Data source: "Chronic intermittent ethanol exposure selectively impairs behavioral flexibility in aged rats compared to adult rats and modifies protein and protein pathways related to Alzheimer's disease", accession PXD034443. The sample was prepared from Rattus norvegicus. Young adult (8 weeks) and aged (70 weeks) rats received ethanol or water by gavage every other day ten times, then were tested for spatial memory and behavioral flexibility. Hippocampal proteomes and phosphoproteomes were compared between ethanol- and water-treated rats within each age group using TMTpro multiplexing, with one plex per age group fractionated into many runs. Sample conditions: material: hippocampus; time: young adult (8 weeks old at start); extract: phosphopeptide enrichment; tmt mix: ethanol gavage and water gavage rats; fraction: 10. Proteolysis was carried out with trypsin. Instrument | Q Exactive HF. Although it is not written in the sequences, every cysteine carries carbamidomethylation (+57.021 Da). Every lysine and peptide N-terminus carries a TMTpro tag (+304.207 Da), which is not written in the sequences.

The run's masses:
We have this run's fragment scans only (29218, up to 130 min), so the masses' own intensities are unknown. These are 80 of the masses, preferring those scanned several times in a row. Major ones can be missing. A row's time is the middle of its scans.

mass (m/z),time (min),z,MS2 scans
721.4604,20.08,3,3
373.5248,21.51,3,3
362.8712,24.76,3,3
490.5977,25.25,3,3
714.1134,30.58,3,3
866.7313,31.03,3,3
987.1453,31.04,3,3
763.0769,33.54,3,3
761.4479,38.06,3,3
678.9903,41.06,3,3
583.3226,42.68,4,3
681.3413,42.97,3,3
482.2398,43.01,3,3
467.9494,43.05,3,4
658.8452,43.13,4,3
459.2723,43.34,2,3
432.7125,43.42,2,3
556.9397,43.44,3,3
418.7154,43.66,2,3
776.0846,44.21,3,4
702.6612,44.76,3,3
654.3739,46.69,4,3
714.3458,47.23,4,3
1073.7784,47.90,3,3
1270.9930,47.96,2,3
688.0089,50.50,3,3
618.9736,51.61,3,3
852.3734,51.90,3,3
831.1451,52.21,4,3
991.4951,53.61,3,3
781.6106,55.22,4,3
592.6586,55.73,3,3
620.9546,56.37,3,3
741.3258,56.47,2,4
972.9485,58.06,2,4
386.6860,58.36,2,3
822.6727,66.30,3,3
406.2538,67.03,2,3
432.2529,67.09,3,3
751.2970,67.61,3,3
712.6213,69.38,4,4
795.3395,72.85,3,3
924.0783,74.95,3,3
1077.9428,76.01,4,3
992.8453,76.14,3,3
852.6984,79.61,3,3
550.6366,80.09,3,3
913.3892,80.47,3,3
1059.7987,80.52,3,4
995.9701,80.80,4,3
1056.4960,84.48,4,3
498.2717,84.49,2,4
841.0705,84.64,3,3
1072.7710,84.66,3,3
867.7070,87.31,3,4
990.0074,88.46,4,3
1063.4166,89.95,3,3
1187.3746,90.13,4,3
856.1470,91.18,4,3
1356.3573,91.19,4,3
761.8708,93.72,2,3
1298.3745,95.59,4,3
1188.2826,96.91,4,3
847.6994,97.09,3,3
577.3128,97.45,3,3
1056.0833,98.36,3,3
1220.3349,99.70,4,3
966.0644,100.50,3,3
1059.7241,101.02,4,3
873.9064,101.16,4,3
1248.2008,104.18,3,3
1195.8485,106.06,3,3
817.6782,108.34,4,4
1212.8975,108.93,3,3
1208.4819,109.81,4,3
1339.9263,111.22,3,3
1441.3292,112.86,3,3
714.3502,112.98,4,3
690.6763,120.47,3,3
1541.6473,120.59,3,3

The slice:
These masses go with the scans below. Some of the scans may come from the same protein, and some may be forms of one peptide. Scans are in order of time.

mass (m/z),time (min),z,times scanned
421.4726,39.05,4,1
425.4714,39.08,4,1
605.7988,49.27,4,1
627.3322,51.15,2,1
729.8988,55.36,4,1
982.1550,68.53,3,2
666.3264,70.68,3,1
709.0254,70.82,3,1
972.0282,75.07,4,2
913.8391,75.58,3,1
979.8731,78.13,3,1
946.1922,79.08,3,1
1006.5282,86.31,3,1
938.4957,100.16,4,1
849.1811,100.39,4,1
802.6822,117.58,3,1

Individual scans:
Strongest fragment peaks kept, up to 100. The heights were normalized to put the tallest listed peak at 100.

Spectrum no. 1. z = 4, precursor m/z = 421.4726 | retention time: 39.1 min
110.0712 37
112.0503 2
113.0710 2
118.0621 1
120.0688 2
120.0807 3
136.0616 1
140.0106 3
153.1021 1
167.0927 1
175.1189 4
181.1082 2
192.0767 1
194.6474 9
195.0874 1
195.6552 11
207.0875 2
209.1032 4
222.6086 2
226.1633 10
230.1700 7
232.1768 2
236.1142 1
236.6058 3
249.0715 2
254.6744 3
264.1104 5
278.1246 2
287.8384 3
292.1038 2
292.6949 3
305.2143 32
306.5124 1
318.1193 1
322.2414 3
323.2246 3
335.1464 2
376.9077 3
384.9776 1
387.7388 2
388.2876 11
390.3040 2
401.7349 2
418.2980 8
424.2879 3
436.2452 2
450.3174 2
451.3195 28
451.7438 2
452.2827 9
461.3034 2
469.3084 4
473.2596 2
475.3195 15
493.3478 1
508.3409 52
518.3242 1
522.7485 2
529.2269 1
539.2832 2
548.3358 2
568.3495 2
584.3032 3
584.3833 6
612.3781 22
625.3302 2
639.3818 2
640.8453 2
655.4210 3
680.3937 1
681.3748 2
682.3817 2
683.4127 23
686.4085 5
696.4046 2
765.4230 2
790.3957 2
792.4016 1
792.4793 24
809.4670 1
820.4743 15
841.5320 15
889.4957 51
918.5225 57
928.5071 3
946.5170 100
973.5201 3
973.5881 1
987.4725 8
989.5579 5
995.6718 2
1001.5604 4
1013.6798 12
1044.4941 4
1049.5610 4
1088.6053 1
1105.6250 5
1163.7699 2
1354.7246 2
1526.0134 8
Matched peaks:
451.3195 → y_1+
226.1633 → y_1++
508.3409 → y_2+
254.6744 → y_2++
639.3818 → y_3+
696.4046 → y_4+
418.2980 → b_1+
475.3195 → b_2+
612.3781 → b_3+
683.4127 → b_4+
820.4743 → b_5+
987.4725 → b_6+
1044.4941 → b_7+
522.7485 → b_7++
765.4230 → y_5-H3PO4+
451.7438 → y_6-H3PO4++
973.5201 → y_7-H3PO4+
584.3032 → y_9-H3PO4++
401.7349 → b_5-H2O++
889.4957 → b_6-H3PO4+
946.5170 → b_7-H3PO4+
539.2832 → b_8-H3PO4++
390.3040 → a_1+
584.3833 → a_3+
655.4210 → a_4+
792.4793 → a_5+
167.0927 → internal GH-CO
181.1082 → internal HA-CO
195.0874 → internal GH
209.1032 → internal HA
110.0712 → immonium H
305.2143 → whole tag
Match: IGHAHS[Phospho]GMGK (confidence 99%)
From: Synapsin-2 (Syn2, Q63537)

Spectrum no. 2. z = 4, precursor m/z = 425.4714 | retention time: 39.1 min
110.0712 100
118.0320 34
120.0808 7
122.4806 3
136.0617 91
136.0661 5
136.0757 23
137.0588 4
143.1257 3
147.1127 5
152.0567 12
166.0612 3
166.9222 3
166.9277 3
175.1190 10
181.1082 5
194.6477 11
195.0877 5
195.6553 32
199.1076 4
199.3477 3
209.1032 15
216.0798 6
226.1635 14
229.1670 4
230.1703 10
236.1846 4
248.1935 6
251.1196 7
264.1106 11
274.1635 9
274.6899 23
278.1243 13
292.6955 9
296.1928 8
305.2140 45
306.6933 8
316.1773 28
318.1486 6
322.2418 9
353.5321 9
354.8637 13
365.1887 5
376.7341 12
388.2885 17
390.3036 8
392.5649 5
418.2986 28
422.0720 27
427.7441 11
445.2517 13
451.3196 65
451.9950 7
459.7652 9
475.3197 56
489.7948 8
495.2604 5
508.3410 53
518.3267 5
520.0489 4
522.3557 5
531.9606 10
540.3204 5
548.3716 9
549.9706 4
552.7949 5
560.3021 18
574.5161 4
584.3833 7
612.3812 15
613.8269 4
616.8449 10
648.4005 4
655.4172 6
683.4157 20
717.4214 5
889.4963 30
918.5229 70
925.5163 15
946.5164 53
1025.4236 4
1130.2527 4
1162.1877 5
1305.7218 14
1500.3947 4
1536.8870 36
Against scan 1, this peptide measures about 16.00 Da heavier. Shared peaks include that scan's b_1+, b_2+, b_3+, b_4+, y_1+, y_1++ and y_2+.
Matched peaks:
451.3196 → y_1+
226.1635 → y_1++
508.3410 → y_2+
418.2986 → b_1+
475.3197 → b_2+
612.3812 → b_3+
306.6933 → b_3++
683.4157 → b_4+
274.1635 → b_5+++
648.4005 → y_4-CH4SO+
495.2604 → y_7-H3PO4++
889.4963 → b_6-H3PO4+
445.2517 → b_6-H3PO4++
946.5164 → b_7-H3PO4+
390.3036 → a_1+
584.3833 → a_3+
655.4172 → a_4+
110.0712 → immonium H
305.2140 → whole tag
Match: IGHAHS[Phospho]GM[Oxidation]GK (confidence 99%)
From: Synapsin-2 (Syn2, Q63537)

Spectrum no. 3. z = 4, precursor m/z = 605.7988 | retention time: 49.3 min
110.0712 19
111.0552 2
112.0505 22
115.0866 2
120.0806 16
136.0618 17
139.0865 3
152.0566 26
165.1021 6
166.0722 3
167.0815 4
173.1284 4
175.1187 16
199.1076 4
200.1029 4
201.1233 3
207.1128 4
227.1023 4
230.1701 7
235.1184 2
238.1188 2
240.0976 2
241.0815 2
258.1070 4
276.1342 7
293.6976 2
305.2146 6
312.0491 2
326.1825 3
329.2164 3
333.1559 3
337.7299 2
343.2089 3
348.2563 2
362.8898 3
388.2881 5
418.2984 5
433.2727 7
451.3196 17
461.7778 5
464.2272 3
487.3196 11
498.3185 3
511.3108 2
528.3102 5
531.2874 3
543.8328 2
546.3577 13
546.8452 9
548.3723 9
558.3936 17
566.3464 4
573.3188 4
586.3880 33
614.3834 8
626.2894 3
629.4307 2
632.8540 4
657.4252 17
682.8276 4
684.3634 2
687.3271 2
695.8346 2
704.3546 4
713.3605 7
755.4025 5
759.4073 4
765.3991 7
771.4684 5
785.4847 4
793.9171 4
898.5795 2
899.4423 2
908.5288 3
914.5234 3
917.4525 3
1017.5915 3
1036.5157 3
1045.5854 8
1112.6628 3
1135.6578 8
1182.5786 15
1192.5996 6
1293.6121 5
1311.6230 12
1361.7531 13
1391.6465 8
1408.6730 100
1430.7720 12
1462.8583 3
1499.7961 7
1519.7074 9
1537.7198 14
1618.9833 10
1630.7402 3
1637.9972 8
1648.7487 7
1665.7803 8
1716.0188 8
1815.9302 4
Matched peaks:
175.1187 → y_1+
343.2089 → y_3+
531.2874 → y_5+
765.3991 → y_7+
1182.5786 → y_10+
1311.6230 → y_11+
1408.6730 → y_12+
1537.7198 → y_13+
1665.7803 → y_14+
418.2984 → b_1+
684.3634 → b_3+
755.4025 → b_4+
326.1825 → y_3-NH3+
1293.6121 → y_11-H2O+
1391.6465 → y_12-NH3+
695.8346 → y_12-H2O++
1519.7074 → y_13-H2O+
1648.7487 → y_14-NH3+
487.3196 → b_2-H3PO4+
586.3880 → b_3-H3PO4+
657.4252 → b_4-H3PO4+
785.4847 → b_5-H3PO4+
914.5234 → b_6-H3PO4+
199.1076 → internal TP
200.1029 → internal AQ
227.1023 → internal EP
235.1184 → internal PH
240.0976 → internal QE-H2O
258.1070 → internal QE
110.0712 → immonium H
305.2146 → whole tag
Match: LS[Phospho]VAQEPETCRPHSTPAR (confidence 99%)
From: Phospholipid phosphatase related 2 (Plppr2, F1LR33)

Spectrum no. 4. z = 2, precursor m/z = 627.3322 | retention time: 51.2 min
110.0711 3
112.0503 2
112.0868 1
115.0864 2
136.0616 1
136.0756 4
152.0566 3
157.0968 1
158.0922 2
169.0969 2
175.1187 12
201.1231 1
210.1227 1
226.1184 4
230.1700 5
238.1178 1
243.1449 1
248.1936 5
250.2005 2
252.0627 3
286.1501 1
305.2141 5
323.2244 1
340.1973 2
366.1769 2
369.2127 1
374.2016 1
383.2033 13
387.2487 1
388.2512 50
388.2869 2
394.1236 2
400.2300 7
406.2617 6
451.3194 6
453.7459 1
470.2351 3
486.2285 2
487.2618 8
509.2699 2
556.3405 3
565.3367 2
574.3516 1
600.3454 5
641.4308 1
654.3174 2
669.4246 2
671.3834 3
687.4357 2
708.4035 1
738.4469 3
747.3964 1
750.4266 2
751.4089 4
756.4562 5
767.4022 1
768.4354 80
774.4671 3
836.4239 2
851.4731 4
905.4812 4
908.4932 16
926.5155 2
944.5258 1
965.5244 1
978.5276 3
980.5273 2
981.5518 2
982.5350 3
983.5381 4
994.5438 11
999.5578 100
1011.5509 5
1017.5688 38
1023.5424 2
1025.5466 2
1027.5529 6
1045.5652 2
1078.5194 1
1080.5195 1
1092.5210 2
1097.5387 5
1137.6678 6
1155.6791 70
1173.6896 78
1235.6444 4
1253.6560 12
Matched peaks:
175.1187 → y_1+
400.2300 → y_3+
487.2618 → y_4+
600.3454 → y_5+
671.3834 → y_6+
768.4354 → y_7+
486.2285 → b_1+
654.3174 → b_3+
767.4022 → b_4+
158.0922 → y_1-NH3+
286.1501 → y_2-NH3+
383.2033 → y_3-NH3+
470.2351 → y_4-NH3+
750.4266 → y_7-H2O+
751.4089 → y_7-NH3+
556.3405 → b_3-H3PO4+
669.4246 → b_4-H3PO4+
756.4562 → b_5-H3PO4+
836.4239 → b_5-H2O+
1253.6560 → prec+
369.2127 → internal PALS
112.0868 → immonium R-NH3
305.2141 → whole tag
Match: T[Phospho]PALSPQR (confidence 99%)
From: Synapsin-2 (Syn2, Q63537)

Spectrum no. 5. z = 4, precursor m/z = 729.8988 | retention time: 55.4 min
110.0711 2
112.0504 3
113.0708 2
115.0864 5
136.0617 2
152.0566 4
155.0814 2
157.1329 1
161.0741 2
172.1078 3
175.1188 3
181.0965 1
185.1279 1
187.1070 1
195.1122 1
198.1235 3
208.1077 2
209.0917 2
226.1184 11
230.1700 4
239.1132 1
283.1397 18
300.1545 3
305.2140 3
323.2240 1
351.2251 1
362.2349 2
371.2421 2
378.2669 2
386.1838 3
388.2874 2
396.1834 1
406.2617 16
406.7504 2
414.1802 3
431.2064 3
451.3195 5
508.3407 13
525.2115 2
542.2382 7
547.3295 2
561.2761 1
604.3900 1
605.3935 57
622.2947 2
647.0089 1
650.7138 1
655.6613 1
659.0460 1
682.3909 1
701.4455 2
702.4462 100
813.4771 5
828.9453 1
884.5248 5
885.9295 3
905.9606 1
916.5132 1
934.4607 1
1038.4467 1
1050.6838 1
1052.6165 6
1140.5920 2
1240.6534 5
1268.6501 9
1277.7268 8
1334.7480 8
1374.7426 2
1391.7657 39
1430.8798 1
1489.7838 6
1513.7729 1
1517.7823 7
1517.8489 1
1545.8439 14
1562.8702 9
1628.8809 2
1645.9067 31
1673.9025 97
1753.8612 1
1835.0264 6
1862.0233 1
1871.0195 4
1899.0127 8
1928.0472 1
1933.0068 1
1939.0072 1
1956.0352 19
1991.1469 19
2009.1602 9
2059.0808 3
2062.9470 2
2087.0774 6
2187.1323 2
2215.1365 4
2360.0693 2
Matched peaks:
451.3195 → y_1+
508.3407 → y_2+
605.3935 → y_3+
702.4462 → y_4+
406.2617 → b_1+
884.5248 → b_5+
1052.6165 → b_7+
1277.7268 → b_9+
1334.7480 → b_10+
1391.7657 → b_11+
1545.8439 → b_13+
1673.9025 → b_14+
1899.0127 → b_16+
1956.0352 → b_17+
2087.0774 → b_18+
2215.1365 → b_19+
813.4771 → y_5-NH3+
1374.7426 → b_11-NH3+
828.9453 → b_14-NH3++
1939.0072 → b_17-NH3+
378.2669 → a_1+
1517.8489 → a_13+
1645.9067 → a_14+
1871.0195 → a_16+
1928.0472 → a_17+
2059.0808 → a_18+
2187.1323 → a_19+
155.0814 → internal GP
195.1122 → internal PP
198.1235 → internal PQ-CO
226.1184 → internal PQ
283.1397 → internal PQG
414.1802 → internal PQGM
542.2382 → internal PQGMQ
305.2140 → whole tag
Match: TPPQRPAPQGGPGQPQGMQPPGK (confidence 99%)
From: Synapsin-2 (Syn2, Q63537)

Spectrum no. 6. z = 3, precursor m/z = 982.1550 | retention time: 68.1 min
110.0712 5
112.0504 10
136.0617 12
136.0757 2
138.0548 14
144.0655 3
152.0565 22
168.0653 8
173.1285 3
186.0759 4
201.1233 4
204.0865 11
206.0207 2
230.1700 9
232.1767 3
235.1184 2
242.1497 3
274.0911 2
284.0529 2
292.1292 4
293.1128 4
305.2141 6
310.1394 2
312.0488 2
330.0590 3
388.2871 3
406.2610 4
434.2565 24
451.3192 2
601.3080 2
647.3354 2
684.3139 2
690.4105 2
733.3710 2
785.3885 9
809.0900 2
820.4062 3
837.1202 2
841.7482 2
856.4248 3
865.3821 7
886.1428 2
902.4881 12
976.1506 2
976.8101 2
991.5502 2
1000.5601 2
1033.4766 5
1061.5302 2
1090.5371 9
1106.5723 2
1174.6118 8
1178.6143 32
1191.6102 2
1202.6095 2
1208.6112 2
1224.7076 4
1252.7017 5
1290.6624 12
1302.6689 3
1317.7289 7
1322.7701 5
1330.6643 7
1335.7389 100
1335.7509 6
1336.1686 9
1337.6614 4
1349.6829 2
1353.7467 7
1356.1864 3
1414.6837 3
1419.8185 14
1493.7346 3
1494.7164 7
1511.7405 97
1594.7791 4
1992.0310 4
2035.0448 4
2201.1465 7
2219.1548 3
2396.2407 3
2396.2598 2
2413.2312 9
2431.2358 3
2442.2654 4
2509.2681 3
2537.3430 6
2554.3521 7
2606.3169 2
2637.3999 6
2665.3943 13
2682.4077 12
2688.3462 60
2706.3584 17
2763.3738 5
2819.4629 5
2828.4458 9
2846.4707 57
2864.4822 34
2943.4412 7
Matched peaks:
310.1394 → y_2+
865.3821 → y_7+
1033.4766 → y_9+
1414.6837 → y_12+
1511.7405 → y_13+
434.2565 → b_1+
733.3710 → b_4+
820.4062 → b_5+
1252.7017 → b_6+
2763.3738 → b_19+
292.1292 → y_2-H2O+
293.1128 → y_2-NH3+
1494.7164 → y_13-NH3+
1594.7791 → y_14-H3PO4+
2201.1465 → y_17-H3PO4+
2413.2312 → y_19-H3PO4+
1335.7389 → b_7-H3PO4+
991.5502 → b_13-H3PO4++
2537.3430 → b_18-H3PO4+
2665.3943 → b_19-H3PO4+
406.2610 → a_1+
1224.7076 → a_6+
976.1506 → prec-H2O+++
684.3139 → internal PQGCLQ
136.0757 → immonium Y
305.2141 → whole tag
Match: EPDSSKT[Phospho]PPQRPAPQGCLQY (confidence 98%)
From: a variant or close relative of Synapsin-2 (Syn2, Q63537)

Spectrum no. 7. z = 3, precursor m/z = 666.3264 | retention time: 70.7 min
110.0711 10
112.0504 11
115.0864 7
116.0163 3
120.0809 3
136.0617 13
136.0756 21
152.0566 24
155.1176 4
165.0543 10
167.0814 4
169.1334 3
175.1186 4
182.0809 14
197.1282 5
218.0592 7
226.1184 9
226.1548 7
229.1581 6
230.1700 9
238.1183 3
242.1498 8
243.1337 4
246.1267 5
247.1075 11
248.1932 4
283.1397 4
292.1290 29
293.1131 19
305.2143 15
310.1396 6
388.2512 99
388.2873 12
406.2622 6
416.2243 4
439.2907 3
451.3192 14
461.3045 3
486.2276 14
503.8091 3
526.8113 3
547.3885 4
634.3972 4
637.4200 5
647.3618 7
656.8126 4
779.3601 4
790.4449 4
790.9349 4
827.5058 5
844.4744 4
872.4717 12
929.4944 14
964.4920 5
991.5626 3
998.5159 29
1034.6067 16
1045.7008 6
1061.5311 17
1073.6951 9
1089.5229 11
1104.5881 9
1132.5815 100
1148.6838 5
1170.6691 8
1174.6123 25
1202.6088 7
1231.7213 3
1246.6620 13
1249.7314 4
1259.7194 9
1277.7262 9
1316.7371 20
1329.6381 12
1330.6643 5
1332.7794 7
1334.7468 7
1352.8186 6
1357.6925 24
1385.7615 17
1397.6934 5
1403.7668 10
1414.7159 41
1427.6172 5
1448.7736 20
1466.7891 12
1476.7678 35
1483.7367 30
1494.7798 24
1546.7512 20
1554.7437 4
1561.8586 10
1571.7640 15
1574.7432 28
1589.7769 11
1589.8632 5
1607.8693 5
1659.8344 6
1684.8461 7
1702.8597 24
Matched peaks:
182.0809 → y_1+
310.1396 → y_2+
486.2276 → b_1+
964.4920 → b_5+
1132.5815 → b_7+
1357.6925 → b_9+
1414.7159 → b_10+
1574.7432 → b_11+
292.1290 → y_2-H2O+
293.1131 → y_2-NH3+
1034.6067 → b_7-H3PO4+
1259.7194 → b_9-H3PO4+
1316.7371 → b_10-H3PO4+
1397.6934 → b_10-NH3+
1476.7678 → b_11-H3PO4+
779.3601 → b_11-NH3++
1589.8632 → b_12-H3PO4+
1104.5881 → a_7+
1546.7512 → a_11+
283.1397 → internal PQG
647.3618 → internal PPQRPA
136.0756 → immonium Y
305.2143 → whole tag
Match: T[Phospho]PPQRPAPQGCLQY (confidence 99%)
From: a variant or close relative of Synapsin-2 (Syn2, Q63537)

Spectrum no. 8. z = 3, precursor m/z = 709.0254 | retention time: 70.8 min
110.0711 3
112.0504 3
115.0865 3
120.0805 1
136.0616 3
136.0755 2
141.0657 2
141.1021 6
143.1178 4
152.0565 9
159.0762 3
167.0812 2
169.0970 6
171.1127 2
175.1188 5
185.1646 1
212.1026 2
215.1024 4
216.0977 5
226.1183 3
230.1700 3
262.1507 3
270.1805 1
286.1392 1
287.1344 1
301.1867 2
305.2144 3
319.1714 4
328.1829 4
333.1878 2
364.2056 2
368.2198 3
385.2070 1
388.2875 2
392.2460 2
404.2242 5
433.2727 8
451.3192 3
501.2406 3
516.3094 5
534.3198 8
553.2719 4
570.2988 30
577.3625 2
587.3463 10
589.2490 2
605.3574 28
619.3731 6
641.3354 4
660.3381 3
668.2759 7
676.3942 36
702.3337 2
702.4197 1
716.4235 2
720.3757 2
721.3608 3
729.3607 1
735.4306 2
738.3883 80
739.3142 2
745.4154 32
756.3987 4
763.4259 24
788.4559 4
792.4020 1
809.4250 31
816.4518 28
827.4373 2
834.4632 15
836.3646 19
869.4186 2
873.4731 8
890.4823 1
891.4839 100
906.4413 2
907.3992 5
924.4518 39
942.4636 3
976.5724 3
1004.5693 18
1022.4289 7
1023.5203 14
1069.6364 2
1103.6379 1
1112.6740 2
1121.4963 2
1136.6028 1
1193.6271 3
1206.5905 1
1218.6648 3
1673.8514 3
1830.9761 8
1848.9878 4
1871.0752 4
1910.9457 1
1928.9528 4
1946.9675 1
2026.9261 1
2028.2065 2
Matched peaks:
175.1188 → y_1+
262.1507 → y_2+
333.1878 → y_3+
404.2242 → y_4+
668.2759 → y_6+
739.3142 → y_7+
836.3646 → y_8+
907.3992 → y_9+
1022.4289 → y_10+
1121.4963 → y_11+
433.2727 → b_1+
534.3198 → b_2+
605.3574 → b_3+
676.3942 → b_4+
763.4259 → b_5+
834.4632 → b_6+
891.4839 → b_7+
1004.5693 → b_8+
1103.6379 → b_9+
1218.6648 → b_10+
570.2988 → y_6-H3PO4+
641.3354 → y_7-H3PO4+
738.3883 → y_8-H3PO4+
809.4250 → y_9-H3PO4+
924.4518 → y_10-H3PO4+
1023.5203 → y_11-H3PO4+
1136.6028 → y_12-H3PO4+
1193.6271 → y_13-H3PO4+
516.3094 → b_2-H2O+
587.3463 → b_3-H2O+
745.4154 → b_5-H2O+
816.4518 → b_6-H2O+
873.4731 → b_7-H2O+
577.3625 → a_3+
735.4306 → a_5+
976.5724 → a_8+
141.0657 → internal AS-H2O
141.1021 → internal AP-CO
143.1178 → internal GL-CO
159.0762 → internal AS
169.0970 → internal AP
171.1127 → internal GL
215.1024 → internal VD
216.0977 → internal SAG
270.1805 → internal GLV
286.1392 → internal VDA
287.1344 → internal ASAG
385.2070 → internal GLVD
305.2144 → whole tag
Match: QTAASAGLVDAPAPS[Phospho]AASR (confidence 99%)
From: Synapsin-2 (Syn2, Q63537)

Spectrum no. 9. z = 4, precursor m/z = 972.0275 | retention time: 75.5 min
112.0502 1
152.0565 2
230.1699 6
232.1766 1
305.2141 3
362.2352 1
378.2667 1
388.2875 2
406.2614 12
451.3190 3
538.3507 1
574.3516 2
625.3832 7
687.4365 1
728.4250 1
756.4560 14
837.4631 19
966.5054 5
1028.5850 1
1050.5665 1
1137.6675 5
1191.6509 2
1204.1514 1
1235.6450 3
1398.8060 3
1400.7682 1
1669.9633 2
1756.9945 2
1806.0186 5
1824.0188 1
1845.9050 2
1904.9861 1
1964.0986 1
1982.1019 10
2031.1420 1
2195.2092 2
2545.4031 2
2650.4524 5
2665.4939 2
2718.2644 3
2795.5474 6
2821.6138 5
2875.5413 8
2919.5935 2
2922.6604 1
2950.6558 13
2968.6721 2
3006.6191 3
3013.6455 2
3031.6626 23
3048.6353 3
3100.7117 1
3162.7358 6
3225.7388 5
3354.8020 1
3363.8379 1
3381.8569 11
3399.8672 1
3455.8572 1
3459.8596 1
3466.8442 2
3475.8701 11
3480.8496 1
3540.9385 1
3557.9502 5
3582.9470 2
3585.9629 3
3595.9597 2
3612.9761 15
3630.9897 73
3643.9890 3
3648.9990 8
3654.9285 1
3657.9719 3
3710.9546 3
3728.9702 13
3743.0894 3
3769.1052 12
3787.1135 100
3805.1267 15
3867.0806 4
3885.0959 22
Matched peaks:
451.3190 → y_1+
538.3507 → y_2+
625.3832 → y_3+
837.4631 → y_5+
966.5054 → y_6+
1398.8060 → y_7+
756.4560 → y_8++
1669.9633 → y_10+
1756.9945 → y_11+
1982.1019 → y_13+
2650.4524 → y_19+
3031.6626 → y_22+
406.2614 → b_1+
574.3516 → b_3+
687.4365 → b_4+
1235.6450 → b_8+
2919.5935 → b_21+
3048.6353 → b_22+
1964.0986 → y_13-H2O+
3013.6455 → y_22-H2O+
3100.7117 → y_23-H3PO4+
3381.8569 → y_26-H3PO4+
1137.6675 → b_8-H3PO4+
1806.0186 → b_14-H3PO4+
2031.1420 → b_16-H3PO4+
2821.6138 → b_21-H3PO4+
2950.6558 → b_22-H3PO4+
3162.7358 → b_24-H3PO4+
378.2667 → a_1+
3885.0959 → prec+
305.2141 → whole tag
Match: TPALS[Phospho]PQRPLTTQQPQSGTLKEPDSSK (confidence 99%)
From: Synapsin-2 (Syn2, Q63537)

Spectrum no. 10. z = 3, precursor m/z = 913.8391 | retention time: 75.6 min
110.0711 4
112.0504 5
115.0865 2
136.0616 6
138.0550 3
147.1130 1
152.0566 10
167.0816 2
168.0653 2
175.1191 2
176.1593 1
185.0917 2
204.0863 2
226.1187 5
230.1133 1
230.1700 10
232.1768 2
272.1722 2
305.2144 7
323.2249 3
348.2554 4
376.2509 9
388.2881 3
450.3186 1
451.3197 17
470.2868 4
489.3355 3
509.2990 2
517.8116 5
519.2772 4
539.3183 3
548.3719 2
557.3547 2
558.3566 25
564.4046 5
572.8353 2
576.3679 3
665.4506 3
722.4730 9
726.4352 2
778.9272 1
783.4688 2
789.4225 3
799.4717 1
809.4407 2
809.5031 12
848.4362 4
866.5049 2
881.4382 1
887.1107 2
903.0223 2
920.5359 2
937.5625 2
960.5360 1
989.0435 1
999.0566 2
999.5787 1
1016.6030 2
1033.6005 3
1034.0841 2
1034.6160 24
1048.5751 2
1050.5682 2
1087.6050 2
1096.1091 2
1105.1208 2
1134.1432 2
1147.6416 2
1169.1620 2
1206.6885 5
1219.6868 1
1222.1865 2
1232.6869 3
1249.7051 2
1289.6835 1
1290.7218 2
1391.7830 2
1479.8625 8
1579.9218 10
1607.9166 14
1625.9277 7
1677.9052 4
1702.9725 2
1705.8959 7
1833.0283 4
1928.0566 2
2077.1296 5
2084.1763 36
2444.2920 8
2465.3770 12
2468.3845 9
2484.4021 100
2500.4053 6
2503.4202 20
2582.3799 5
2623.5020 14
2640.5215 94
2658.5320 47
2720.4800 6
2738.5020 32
Matched peaks:
451.3197 → y_1+
564.4046 → y_2+
665.4506 → y_3+
722.4730 → y_4+
809.5031 → y_5+
937.5625 → y_6+
1034.6160 → y_7+
517.8116 → y_7++
1290.7218 → y_9+
1391.7830 → y_10+
1702.9725 → y_13+
2084.1763 → y_16+
376.2509 → b_1+
489.3355 → b_2+
881.4382 → b_5+
519.2772 → b_6++
789.4225 → b_11++
1705.8959 → b_12+
920.5359 → y_6-NH3+
1016.6030 → y_7-H2O+
509.2990 → y_7-NH3++
572.8353 → y_8-H2O++
1034.0841 → y_16-NH3++
558.3566 → b_3-H3PO4+
783.4688 → b_5-H3PO4+
470.2868 → b_6-H3PO4++
1479.8625 → b_11-H3PO4+
1607.9166 → b_12-H3PO4+
1833.0283 → b_14-H3PO4+
960.5360 → b_15-H3PO4++
989.0435 → b_16-H3PO4++
1096.1091 → b_18-H3PO4++
348.2554 → a_1+
1677.9052 → a_12+
305.2144 → whole tag
Match: ALS[Phospho]PQRPLTTQQPQSGTLK (confidence 99%)
From: Synapsin-2 (Syn2, Q63537)

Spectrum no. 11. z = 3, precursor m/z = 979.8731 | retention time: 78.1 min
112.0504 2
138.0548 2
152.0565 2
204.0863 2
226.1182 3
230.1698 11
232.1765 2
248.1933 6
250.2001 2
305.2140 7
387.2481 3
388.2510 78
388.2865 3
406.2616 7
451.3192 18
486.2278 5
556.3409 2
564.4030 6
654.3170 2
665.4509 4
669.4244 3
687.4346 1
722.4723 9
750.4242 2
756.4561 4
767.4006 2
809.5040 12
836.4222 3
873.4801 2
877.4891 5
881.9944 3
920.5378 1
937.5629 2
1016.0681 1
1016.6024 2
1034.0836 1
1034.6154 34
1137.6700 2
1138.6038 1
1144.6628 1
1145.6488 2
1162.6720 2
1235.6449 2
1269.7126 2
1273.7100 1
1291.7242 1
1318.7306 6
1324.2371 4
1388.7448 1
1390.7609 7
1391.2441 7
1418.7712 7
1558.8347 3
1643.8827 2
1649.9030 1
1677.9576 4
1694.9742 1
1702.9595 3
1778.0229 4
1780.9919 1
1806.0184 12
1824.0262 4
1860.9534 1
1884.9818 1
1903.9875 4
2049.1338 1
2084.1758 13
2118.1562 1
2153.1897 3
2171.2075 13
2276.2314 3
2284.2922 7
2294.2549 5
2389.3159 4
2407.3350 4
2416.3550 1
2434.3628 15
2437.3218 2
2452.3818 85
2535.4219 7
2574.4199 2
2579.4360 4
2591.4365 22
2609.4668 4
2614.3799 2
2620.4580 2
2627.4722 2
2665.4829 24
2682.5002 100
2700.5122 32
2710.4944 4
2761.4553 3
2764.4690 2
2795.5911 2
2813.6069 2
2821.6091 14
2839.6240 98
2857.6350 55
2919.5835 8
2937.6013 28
Against scan 10, this peptide measures about 198.10 Da heavier. The peaks in common include scan 10's y_2+, y_3+, y_4+, y_5+, y_6+, y_7+, y_13+ and y_16+. Shifted by that mass: scan 10's b_12+ to 1903.9875 (b_14+ here).
Matched peaks:
451.3192 → y_1+
564.4030 → y_2+
665.4509 → y_3+
722.4723 → y_4+
809.5040 → y_5+
937.5629 → y_6+
1034.6154 → y_7+
1162.6720 → y_8+
1702.9595 → y_13+
2084.1758 → y_16+
2171.2075 → y_17+
2284.2922 → y_18+
2452.3818 → y_20+
486.2278 → b_1+
654.3170 → b_3+
767.4006 → b_4+
1235.6449 → b_8+
1903.9875 → b_14+
920.5378 → y_6-NH3+
1016.6024 → y_7-H2O+
1144.6628 → y_8-H2O+
1145.6488 → y_8-NH3+
1273.7100 → y_9-NH3+
1034.0836 → y_16-NH3++
2153.1897 → y_17-H2O+
2434.3628 → y_20-H2O+
556.3409 → b_3-H3PO4+
669.4244 → b_4-H3PO4+
756.4561 → b_5-H3PO4+
836.4222 → b_5-H2O+
1137.6700 → b_8-H3PO4+
1677.9576 → b_13-H3PO4+
1806.0184 → b_14-H3PO4+
1016.0681 → b_16-H3PO4++
2118.1562 → b_17-H3PO4+
2276.2314 → b_19-H3PO4+
2389.3159 → b_20-H3PO4+
2937.6013 → prec+
305.2140 → whole tag
Match: T[Phospho]PALSPQRPLTTQQPQSGTLK (confidence 99%)
From: Synapsin-2 (Syn2, Q63537)

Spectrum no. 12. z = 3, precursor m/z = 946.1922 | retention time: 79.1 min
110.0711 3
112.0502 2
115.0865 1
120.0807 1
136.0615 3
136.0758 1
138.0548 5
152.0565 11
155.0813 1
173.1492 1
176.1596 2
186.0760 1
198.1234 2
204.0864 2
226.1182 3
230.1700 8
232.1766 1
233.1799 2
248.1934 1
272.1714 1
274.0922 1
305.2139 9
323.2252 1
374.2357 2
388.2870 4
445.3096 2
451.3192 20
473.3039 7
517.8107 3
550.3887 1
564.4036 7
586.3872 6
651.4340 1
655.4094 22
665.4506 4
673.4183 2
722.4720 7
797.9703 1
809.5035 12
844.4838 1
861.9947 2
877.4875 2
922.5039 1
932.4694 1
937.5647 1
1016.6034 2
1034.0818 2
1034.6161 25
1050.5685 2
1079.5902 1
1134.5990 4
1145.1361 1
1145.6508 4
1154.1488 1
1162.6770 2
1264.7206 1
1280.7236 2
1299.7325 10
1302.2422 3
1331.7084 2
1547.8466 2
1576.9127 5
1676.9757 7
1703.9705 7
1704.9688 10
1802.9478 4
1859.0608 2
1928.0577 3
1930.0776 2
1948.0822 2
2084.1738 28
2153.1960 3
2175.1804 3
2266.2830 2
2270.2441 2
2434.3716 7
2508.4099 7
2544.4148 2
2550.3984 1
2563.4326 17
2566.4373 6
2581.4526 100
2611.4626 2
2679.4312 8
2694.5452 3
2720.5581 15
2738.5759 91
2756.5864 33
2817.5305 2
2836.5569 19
Against scan 10, the neutral mass is about 97.06 Da heavier. Shared peaks include that scan's y_2+, y_3+, y_4+, y_5+, y_6+, y_7+, y_7++ and y_16+. Shifted by that mass: that scan's b_1+ to 473.3039 (b_2+ here), b_2+ to 586.3872 (b_3+ here), b_12+ to 1802.9478 (b_13+ here).
Matched peaks:
451.3192 → y_1+
564.4036 → y_2+
665.4506 → y_3+
722.4720 → y_4+
809.5035 → y_5+
937.5647 → y_6+
1034.6161 → y_7+
517.8107 → y_7++
1162.6770 → y_8+
1859.0608 → y_14+
2084.1738 → y_16+
473.3039 → b_2+
586.3872 → b_3+
1134.5990 → b_7+
1802.9478 → b_13+
1016.6034 → y_7-H2O+
1145.6508 → y_8-NH3+
1034.0818 → y_16-NH3++
2153.1960 → y_17-H3PO4+
2266.2830 → y_18-H3PO4+
655.4094 → b_4-H3PO4+
1576.9127 → b_12-H3PO4+
1704.9688 → b_13-H3PO4+
1930.0776 → b_15-H3PO4+
2175.1804 → b_18-H3PO4+
445.3096 → a_2+
2836.5569 → prec+
305.2139 → whole tag
Match: PALS[Phospho]PQRPLTTQQPQSGTLK (confidence 95%)
From: Synapsin-2 (Syn2, Q63537)

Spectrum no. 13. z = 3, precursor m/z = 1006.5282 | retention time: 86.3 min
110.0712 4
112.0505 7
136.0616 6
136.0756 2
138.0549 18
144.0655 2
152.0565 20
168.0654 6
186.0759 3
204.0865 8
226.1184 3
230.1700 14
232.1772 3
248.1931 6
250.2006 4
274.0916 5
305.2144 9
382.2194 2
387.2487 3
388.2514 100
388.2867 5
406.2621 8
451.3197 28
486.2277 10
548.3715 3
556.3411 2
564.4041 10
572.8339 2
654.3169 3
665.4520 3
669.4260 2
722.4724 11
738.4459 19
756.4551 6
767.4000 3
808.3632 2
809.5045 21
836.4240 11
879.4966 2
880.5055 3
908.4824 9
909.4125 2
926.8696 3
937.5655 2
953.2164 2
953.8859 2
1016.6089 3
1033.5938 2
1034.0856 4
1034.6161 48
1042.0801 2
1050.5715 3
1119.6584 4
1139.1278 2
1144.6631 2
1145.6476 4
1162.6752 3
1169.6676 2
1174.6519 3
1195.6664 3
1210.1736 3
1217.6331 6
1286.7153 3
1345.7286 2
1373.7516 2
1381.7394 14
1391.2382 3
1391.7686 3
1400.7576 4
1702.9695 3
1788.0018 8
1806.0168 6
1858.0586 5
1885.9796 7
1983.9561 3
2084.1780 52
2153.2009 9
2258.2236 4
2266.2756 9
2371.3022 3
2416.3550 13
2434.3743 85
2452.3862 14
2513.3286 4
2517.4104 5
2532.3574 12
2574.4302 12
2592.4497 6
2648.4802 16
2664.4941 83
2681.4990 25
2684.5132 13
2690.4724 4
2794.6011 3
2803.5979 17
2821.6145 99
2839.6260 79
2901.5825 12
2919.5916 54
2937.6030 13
Relative to scan 11, the neutral mass is about 79.97 Da heavier. The peaks in common include that scan's y_3+, y_4+, y_5+, y_6+, y_7+, y_8+, y_13+ and y_16+. Moved by the same mass: that scan's b_14+ to 1983.9561, y_20+ to 2532.3574.
Matched peaks:
451.3197 → y_1+
564.4041 → y_2+
665.4520 → y_3+
722.4724 → y_4+
809.5045 → y_5+
937.5655 → y_6+
1034.6161 → y_7+
1162.6752 → y_8+
1391.7686 → y_10+
1702.9695 → y_13+
2084.1780 → y_16+
2532.3574 → y_20+
486.2277 → b_1+
654.3169 → b_3+
767.4000 → b_4+
1983.9561 → b_14+
1016.6089 → y_7-H2O+
1144.6631 → y_8-H2O+
1145.6476 → y_8-NH3+
572.8339 → y_8-H2O++
1033.5938 → y_16-H2O++
1034.0856 → y_16-NH3++
2153.2009 → y_17-H3PO4+
2266.2756 → y_18-H3PO4+
2434.3743 → y_20-H3PO4+
556.3411 → b_3-H3PO4+
669.4260 → b_4-H3PO4+
836.4240 → b_5-H3PO4+
1217.6331 → b_8-H3PO4+
1885.9796 → b_14-H3PO4+
382.2194 → internal PQR
305.2144 → whole tag
Match: T[Phospho]PALS[Phospho]PQRPLTTQQPQSGTLK (confidence 95%)
From: Synapsin-2 (Syn2, Q63537)

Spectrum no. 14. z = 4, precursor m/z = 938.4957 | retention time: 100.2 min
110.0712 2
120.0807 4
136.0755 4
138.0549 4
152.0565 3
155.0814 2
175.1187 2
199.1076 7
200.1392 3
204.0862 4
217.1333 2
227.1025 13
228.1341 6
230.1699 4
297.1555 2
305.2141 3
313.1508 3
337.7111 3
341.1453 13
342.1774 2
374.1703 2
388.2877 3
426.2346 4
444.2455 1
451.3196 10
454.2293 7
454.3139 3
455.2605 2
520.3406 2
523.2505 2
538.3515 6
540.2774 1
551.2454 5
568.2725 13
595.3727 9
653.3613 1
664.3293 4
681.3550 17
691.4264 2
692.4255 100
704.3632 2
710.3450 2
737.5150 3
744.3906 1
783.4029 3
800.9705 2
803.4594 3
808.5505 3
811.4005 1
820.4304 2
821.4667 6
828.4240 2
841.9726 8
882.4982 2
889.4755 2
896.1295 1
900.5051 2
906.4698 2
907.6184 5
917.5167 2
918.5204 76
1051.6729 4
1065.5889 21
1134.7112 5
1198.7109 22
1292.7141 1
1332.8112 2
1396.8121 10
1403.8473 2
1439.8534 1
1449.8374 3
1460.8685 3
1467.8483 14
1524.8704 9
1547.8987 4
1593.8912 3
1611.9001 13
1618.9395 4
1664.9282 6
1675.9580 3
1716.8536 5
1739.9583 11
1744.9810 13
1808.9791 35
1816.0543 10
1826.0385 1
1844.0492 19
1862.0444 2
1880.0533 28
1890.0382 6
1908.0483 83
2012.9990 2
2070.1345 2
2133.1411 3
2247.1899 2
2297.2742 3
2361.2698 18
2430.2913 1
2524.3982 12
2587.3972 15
Matched peaks:
451.3196 → y_1+
538.3515 → y_2+
595.3727 → y_3+
692.4255 → y_4+
821.4667 → y_5+
918.5204 → y_6+
1065.5889 → y_7+
1292.7141 → y_9+
737.5150 → b_1+
808.5505 → b_2+
907.6184 → b_3+
454.3139 → b_3++
1051.6729 → b_5+
1198.7109 → b_6+
1396.8121 → b_8+
1467.8483 → b_9+
1524.8704 → b_10+
1611.9001 → b_11+
841.9726 → b_12++
1739.9583 → b_13+
520.3406 → y_2-H2O+
337.7111 → y_4-H2O++
803.4594 → y_5-H2O+
900.5051 → y_6-H2O+
1134.7112 → b_6-CH4SO+
1332.8112 → b_8-CH4SO+
1403.8473 → b_9-CH4SO+
1449.8374 → b_9-H2O+
1460.8685 → b_10-CH4SO+
1547.8987 → b_11-CH4SO+
1593.8912 → b_11-H2O+
1618.9395 → b_12-CH4SO+
1664.9282 → b_12-H2O+
1675.9580 → b_13-CH4SO+
1808.9791 → b_14-H3PO4+
1908.0483 → b_15-H3PO4+
2361.2698 → b_19-H3PO4+
1439.8534 → a_9+
155.0814 → internal PG
199.1076 → internal PT
200.1392 → internal NL-CO
227.1025 → internal PE
228.1341 → internal NL
341.1453 → internal PEN
342.1774 → internal NLN
374.1703 → internal FPE
454.2293 → internal PENL
455.2605 → internal NLNL
568.2725 → internal PENLN
681.3550 → internal PENLNL
120.0807 → immonium F
305.2141 → whole tag
Match: KAVGSM[Oxidation]PTAGSAGS[Phospho]VPENLNLFPEPGSK (confidence 99%)
From: Small ArfGAP2 (Smap2, A0A8J8XM71)

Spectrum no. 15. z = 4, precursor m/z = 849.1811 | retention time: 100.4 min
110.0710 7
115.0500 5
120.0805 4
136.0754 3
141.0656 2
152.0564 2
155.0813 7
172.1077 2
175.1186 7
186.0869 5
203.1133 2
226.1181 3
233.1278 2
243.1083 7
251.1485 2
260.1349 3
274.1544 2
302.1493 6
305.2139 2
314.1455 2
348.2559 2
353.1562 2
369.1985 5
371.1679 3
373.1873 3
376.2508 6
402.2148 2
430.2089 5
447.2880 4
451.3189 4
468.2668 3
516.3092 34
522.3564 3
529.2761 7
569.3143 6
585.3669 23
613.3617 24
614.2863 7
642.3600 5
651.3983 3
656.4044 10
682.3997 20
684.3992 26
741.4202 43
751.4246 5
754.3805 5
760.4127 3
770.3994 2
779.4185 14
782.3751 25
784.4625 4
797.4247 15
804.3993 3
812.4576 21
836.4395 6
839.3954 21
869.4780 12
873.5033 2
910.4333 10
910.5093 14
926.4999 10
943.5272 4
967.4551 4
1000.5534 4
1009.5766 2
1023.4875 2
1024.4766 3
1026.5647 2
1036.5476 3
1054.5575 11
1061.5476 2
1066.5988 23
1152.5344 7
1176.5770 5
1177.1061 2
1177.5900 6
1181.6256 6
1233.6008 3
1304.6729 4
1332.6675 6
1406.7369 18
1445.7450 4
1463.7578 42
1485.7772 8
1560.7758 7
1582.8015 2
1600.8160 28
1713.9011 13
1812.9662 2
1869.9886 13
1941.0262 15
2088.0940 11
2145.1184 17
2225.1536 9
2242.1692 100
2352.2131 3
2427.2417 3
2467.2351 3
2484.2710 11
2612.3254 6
Matched peaks:
175.1186 → y_1+
369.1985 → y_3+
468.2668 → y_4+
569.3143 → y_5+
682.3997 → y_6+
797.4247 → y_7+
910.5093 → y_8+
1009.5766 → y_9+
1066.5988 → y_10+
1181.6256 → y_11+
1406.7369 → y_13+
1463.7578 → y_14+
1600.8160 → y_15+
1713.9011 → y_16+
1812.9662 → y_17+
1869.9886 → y_18+
1941.0262 → y_19+
2088.0940 → y_20+
2145.1184 → y_21+
2242.1692 → y_22+
2427.2417 → y_24+
2484.2710 → y_25+
2612.3254 → y_27+
376.2508 → b_1+
447.2880 → b_2+
614.2863 → b_3+
782.3751 → b_5+
839.3954 → b_6+
910.4333 → b_7+
967.4551 → b_8+
1024.4766 → b_9+
1152.5344 → b_10+
779.4185 → y_7-H2O+
1445.7450 → y_14-H2O+
2225.1536 → y_22-NH3+
2352.2131 → y_23-H2O+
1177.1061 → y_23-NH3++
2467.2351 → y_25-NH3+
516.3092 → b_3-H3PO4+
613.3617 → b_4-H3PO4+
684.3992 → b_5-H3PO4+
741.4202 → b_6-H3PO4+
812.4576 → b_7-H3PO4+
869.4780 → b_8-H3PO4+
926.4999 → b_9-H3PO4+
1054.5575 → b_10-H3PO4+
1233.6008 → b_24-H2O++
348.2559 → a_1+
754.3805 → a_5+
115.0500 → internal GG
155.0813 → internal PG
186.0869 → internal GQ
226.1181 → internal QP
243.1083 → internal GGQ
251.1485 → internal LH
302.1493 → internal PGF
314.1455 → internal AGGQ
373.1873 → internal PGFA
430.2089 → internal QPGF
529.2761 → internal PGFAGV
110.0710 → immonium H
120.0805 → immonium F
305.2139 → whole tag
Match: AAS[Phospho]PAGAGGQPGFAGVLHGPQDGVIDLTVGHR (confidence 99%)
From: Sine oculis-binding protein homolog (Sobp, A7XYI6)

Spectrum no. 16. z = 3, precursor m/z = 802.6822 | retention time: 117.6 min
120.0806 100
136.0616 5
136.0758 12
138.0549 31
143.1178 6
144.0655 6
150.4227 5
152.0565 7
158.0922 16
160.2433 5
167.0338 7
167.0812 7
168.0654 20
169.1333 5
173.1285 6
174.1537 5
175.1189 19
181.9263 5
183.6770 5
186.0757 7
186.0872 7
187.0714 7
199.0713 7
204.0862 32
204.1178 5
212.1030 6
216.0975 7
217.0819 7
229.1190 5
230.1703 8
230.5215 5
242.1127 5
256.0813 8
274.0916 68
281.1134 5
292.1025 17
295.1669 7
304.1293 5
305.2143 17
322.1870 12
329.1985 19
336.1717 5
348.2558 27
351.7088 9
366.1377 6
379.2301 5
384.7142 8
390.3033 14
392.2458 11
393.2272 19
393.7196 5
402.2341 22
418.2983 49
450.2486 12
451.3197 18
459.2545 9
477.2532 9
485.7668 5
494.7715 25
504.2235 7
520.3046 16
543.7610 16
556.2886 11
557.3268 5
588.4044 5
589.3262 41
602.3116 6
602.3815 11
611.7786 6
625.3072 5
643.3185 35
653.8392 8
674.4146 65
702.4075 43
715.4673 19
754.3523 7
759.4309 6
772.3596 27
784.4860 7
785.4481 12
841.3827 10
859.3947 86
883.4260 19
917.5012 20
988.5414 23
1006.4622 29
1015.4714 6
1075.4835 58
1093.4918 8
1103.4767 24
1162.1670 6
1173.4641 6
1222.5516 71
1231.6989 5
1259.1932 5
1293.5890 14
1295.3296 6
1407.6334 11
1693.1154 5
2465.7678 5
Matched peaks:
175.1189 → y_1+
322.1870 → y_2+
556.2886 → y_4+
643.3185 → y_5+
772.3596 → y_6+
859.3947 → y_7+
1006.4622 → y_8+
1173.4641 → y_9+
392.2458 → b_1+
520.3046 → b_2+
1015.4714 → b_6+
158.0922 → y_1-NH3+
625.3072 → y_5-H2O+
754.3523 → y_6-H2O+
841.3827 → y_7-H2O+
1075.4835 → y_9-H3PO4+
1222.5516 → y_10-H3PO4+
611.7786 → y_10-H3PO4++
1293.5890 → y_11-H3PO4+
1407.6334 → y_12-H3PO4+
589.3262 → b_3-H3PO4+
702.4075 → b_4-H3PO4+
883.4260 → b_5-H2O+
917.5012 → b_6-H3PO4+
988.5414 → b_7-H3PO4+
186.0872 → internal NA
199.0713 → internal SE-H2O
216.0975 → internal TN
217.0819 → internal SE
120.0806 → immonium F
305.2143 → whole tag
Match: SQS[Phospho]LTNAFS[Phospho]FSESSFFR (confidence 99%)
From: Synapsin-2 (Syn2, Q63537)

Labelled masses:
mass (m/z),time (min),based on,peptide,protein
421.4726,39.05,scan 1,IGHAHS[Phospho]GMGK,Syn2
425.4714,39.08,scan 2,IGHAHS[Phospho]GM[Oxidation]GK,Syn2
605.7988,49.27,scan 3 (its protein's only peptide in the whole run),LS[Phospho]VAQEPETCRPHSTPAR,Plppr2 (rests on one peptide)
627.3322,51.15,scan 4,T[Phospho]PALSPQR,Syn2
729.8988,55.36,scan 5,TPPQRPAPQGGPGQPQGMQPPGK,Syn2
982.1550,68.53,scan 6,EPDSSKT[Phospho]PPQRPAPQGCLQY,a variant or close relative of Syn2
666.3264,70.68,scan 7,T[Phospho]PPQRPAPQGCLQY,a variant or close relative of Syn2
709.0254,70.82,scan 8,QTAASAGLVDAPAPS[Phospho]AASR,Syn2
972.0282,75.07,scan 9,TPALS[Phospho]PQRPLTTQQPQSGTLKEPDSSK,Syn2
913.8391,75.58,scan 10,ALS[Phospho]PQRPLTTQQPQSGTLK,Syn2
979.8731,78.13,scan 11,T[Phospho]PALSPQRPLTTQQPQSGTLK,Syn2
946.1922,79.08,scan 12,PALS[Phospho]PQRPLTTQQPQSGTLK,Syn2
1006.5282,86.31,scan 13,T[Phospho]PALS[Phospho]PQRPLTTQQPQSGTLK,Syn2
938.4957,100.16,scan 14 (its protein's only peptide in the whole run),KAVGSM[Oxidation]PTAGSAGS[Phospho]VPENLNLFPEPGSK,Smap2 (rests on one peptide)
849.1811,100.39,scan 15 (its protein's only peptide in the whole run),AAS[Phospho]PAGAGGQPGFAGVLHGPQDGVIDLTVGHR,Sobp (rests on one peptide)
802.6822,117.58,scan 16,SQS[Phospho]LTNAFS[Phospho]FSESSFFR,Syn2

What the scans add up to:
- Scans 1, 2, 4, 5, 6, 7, 8, 9, 10, 11, 12, 13 and 16: 11 peptides of Synapsin-2 (Syn2, Q63537) or of its close relatives.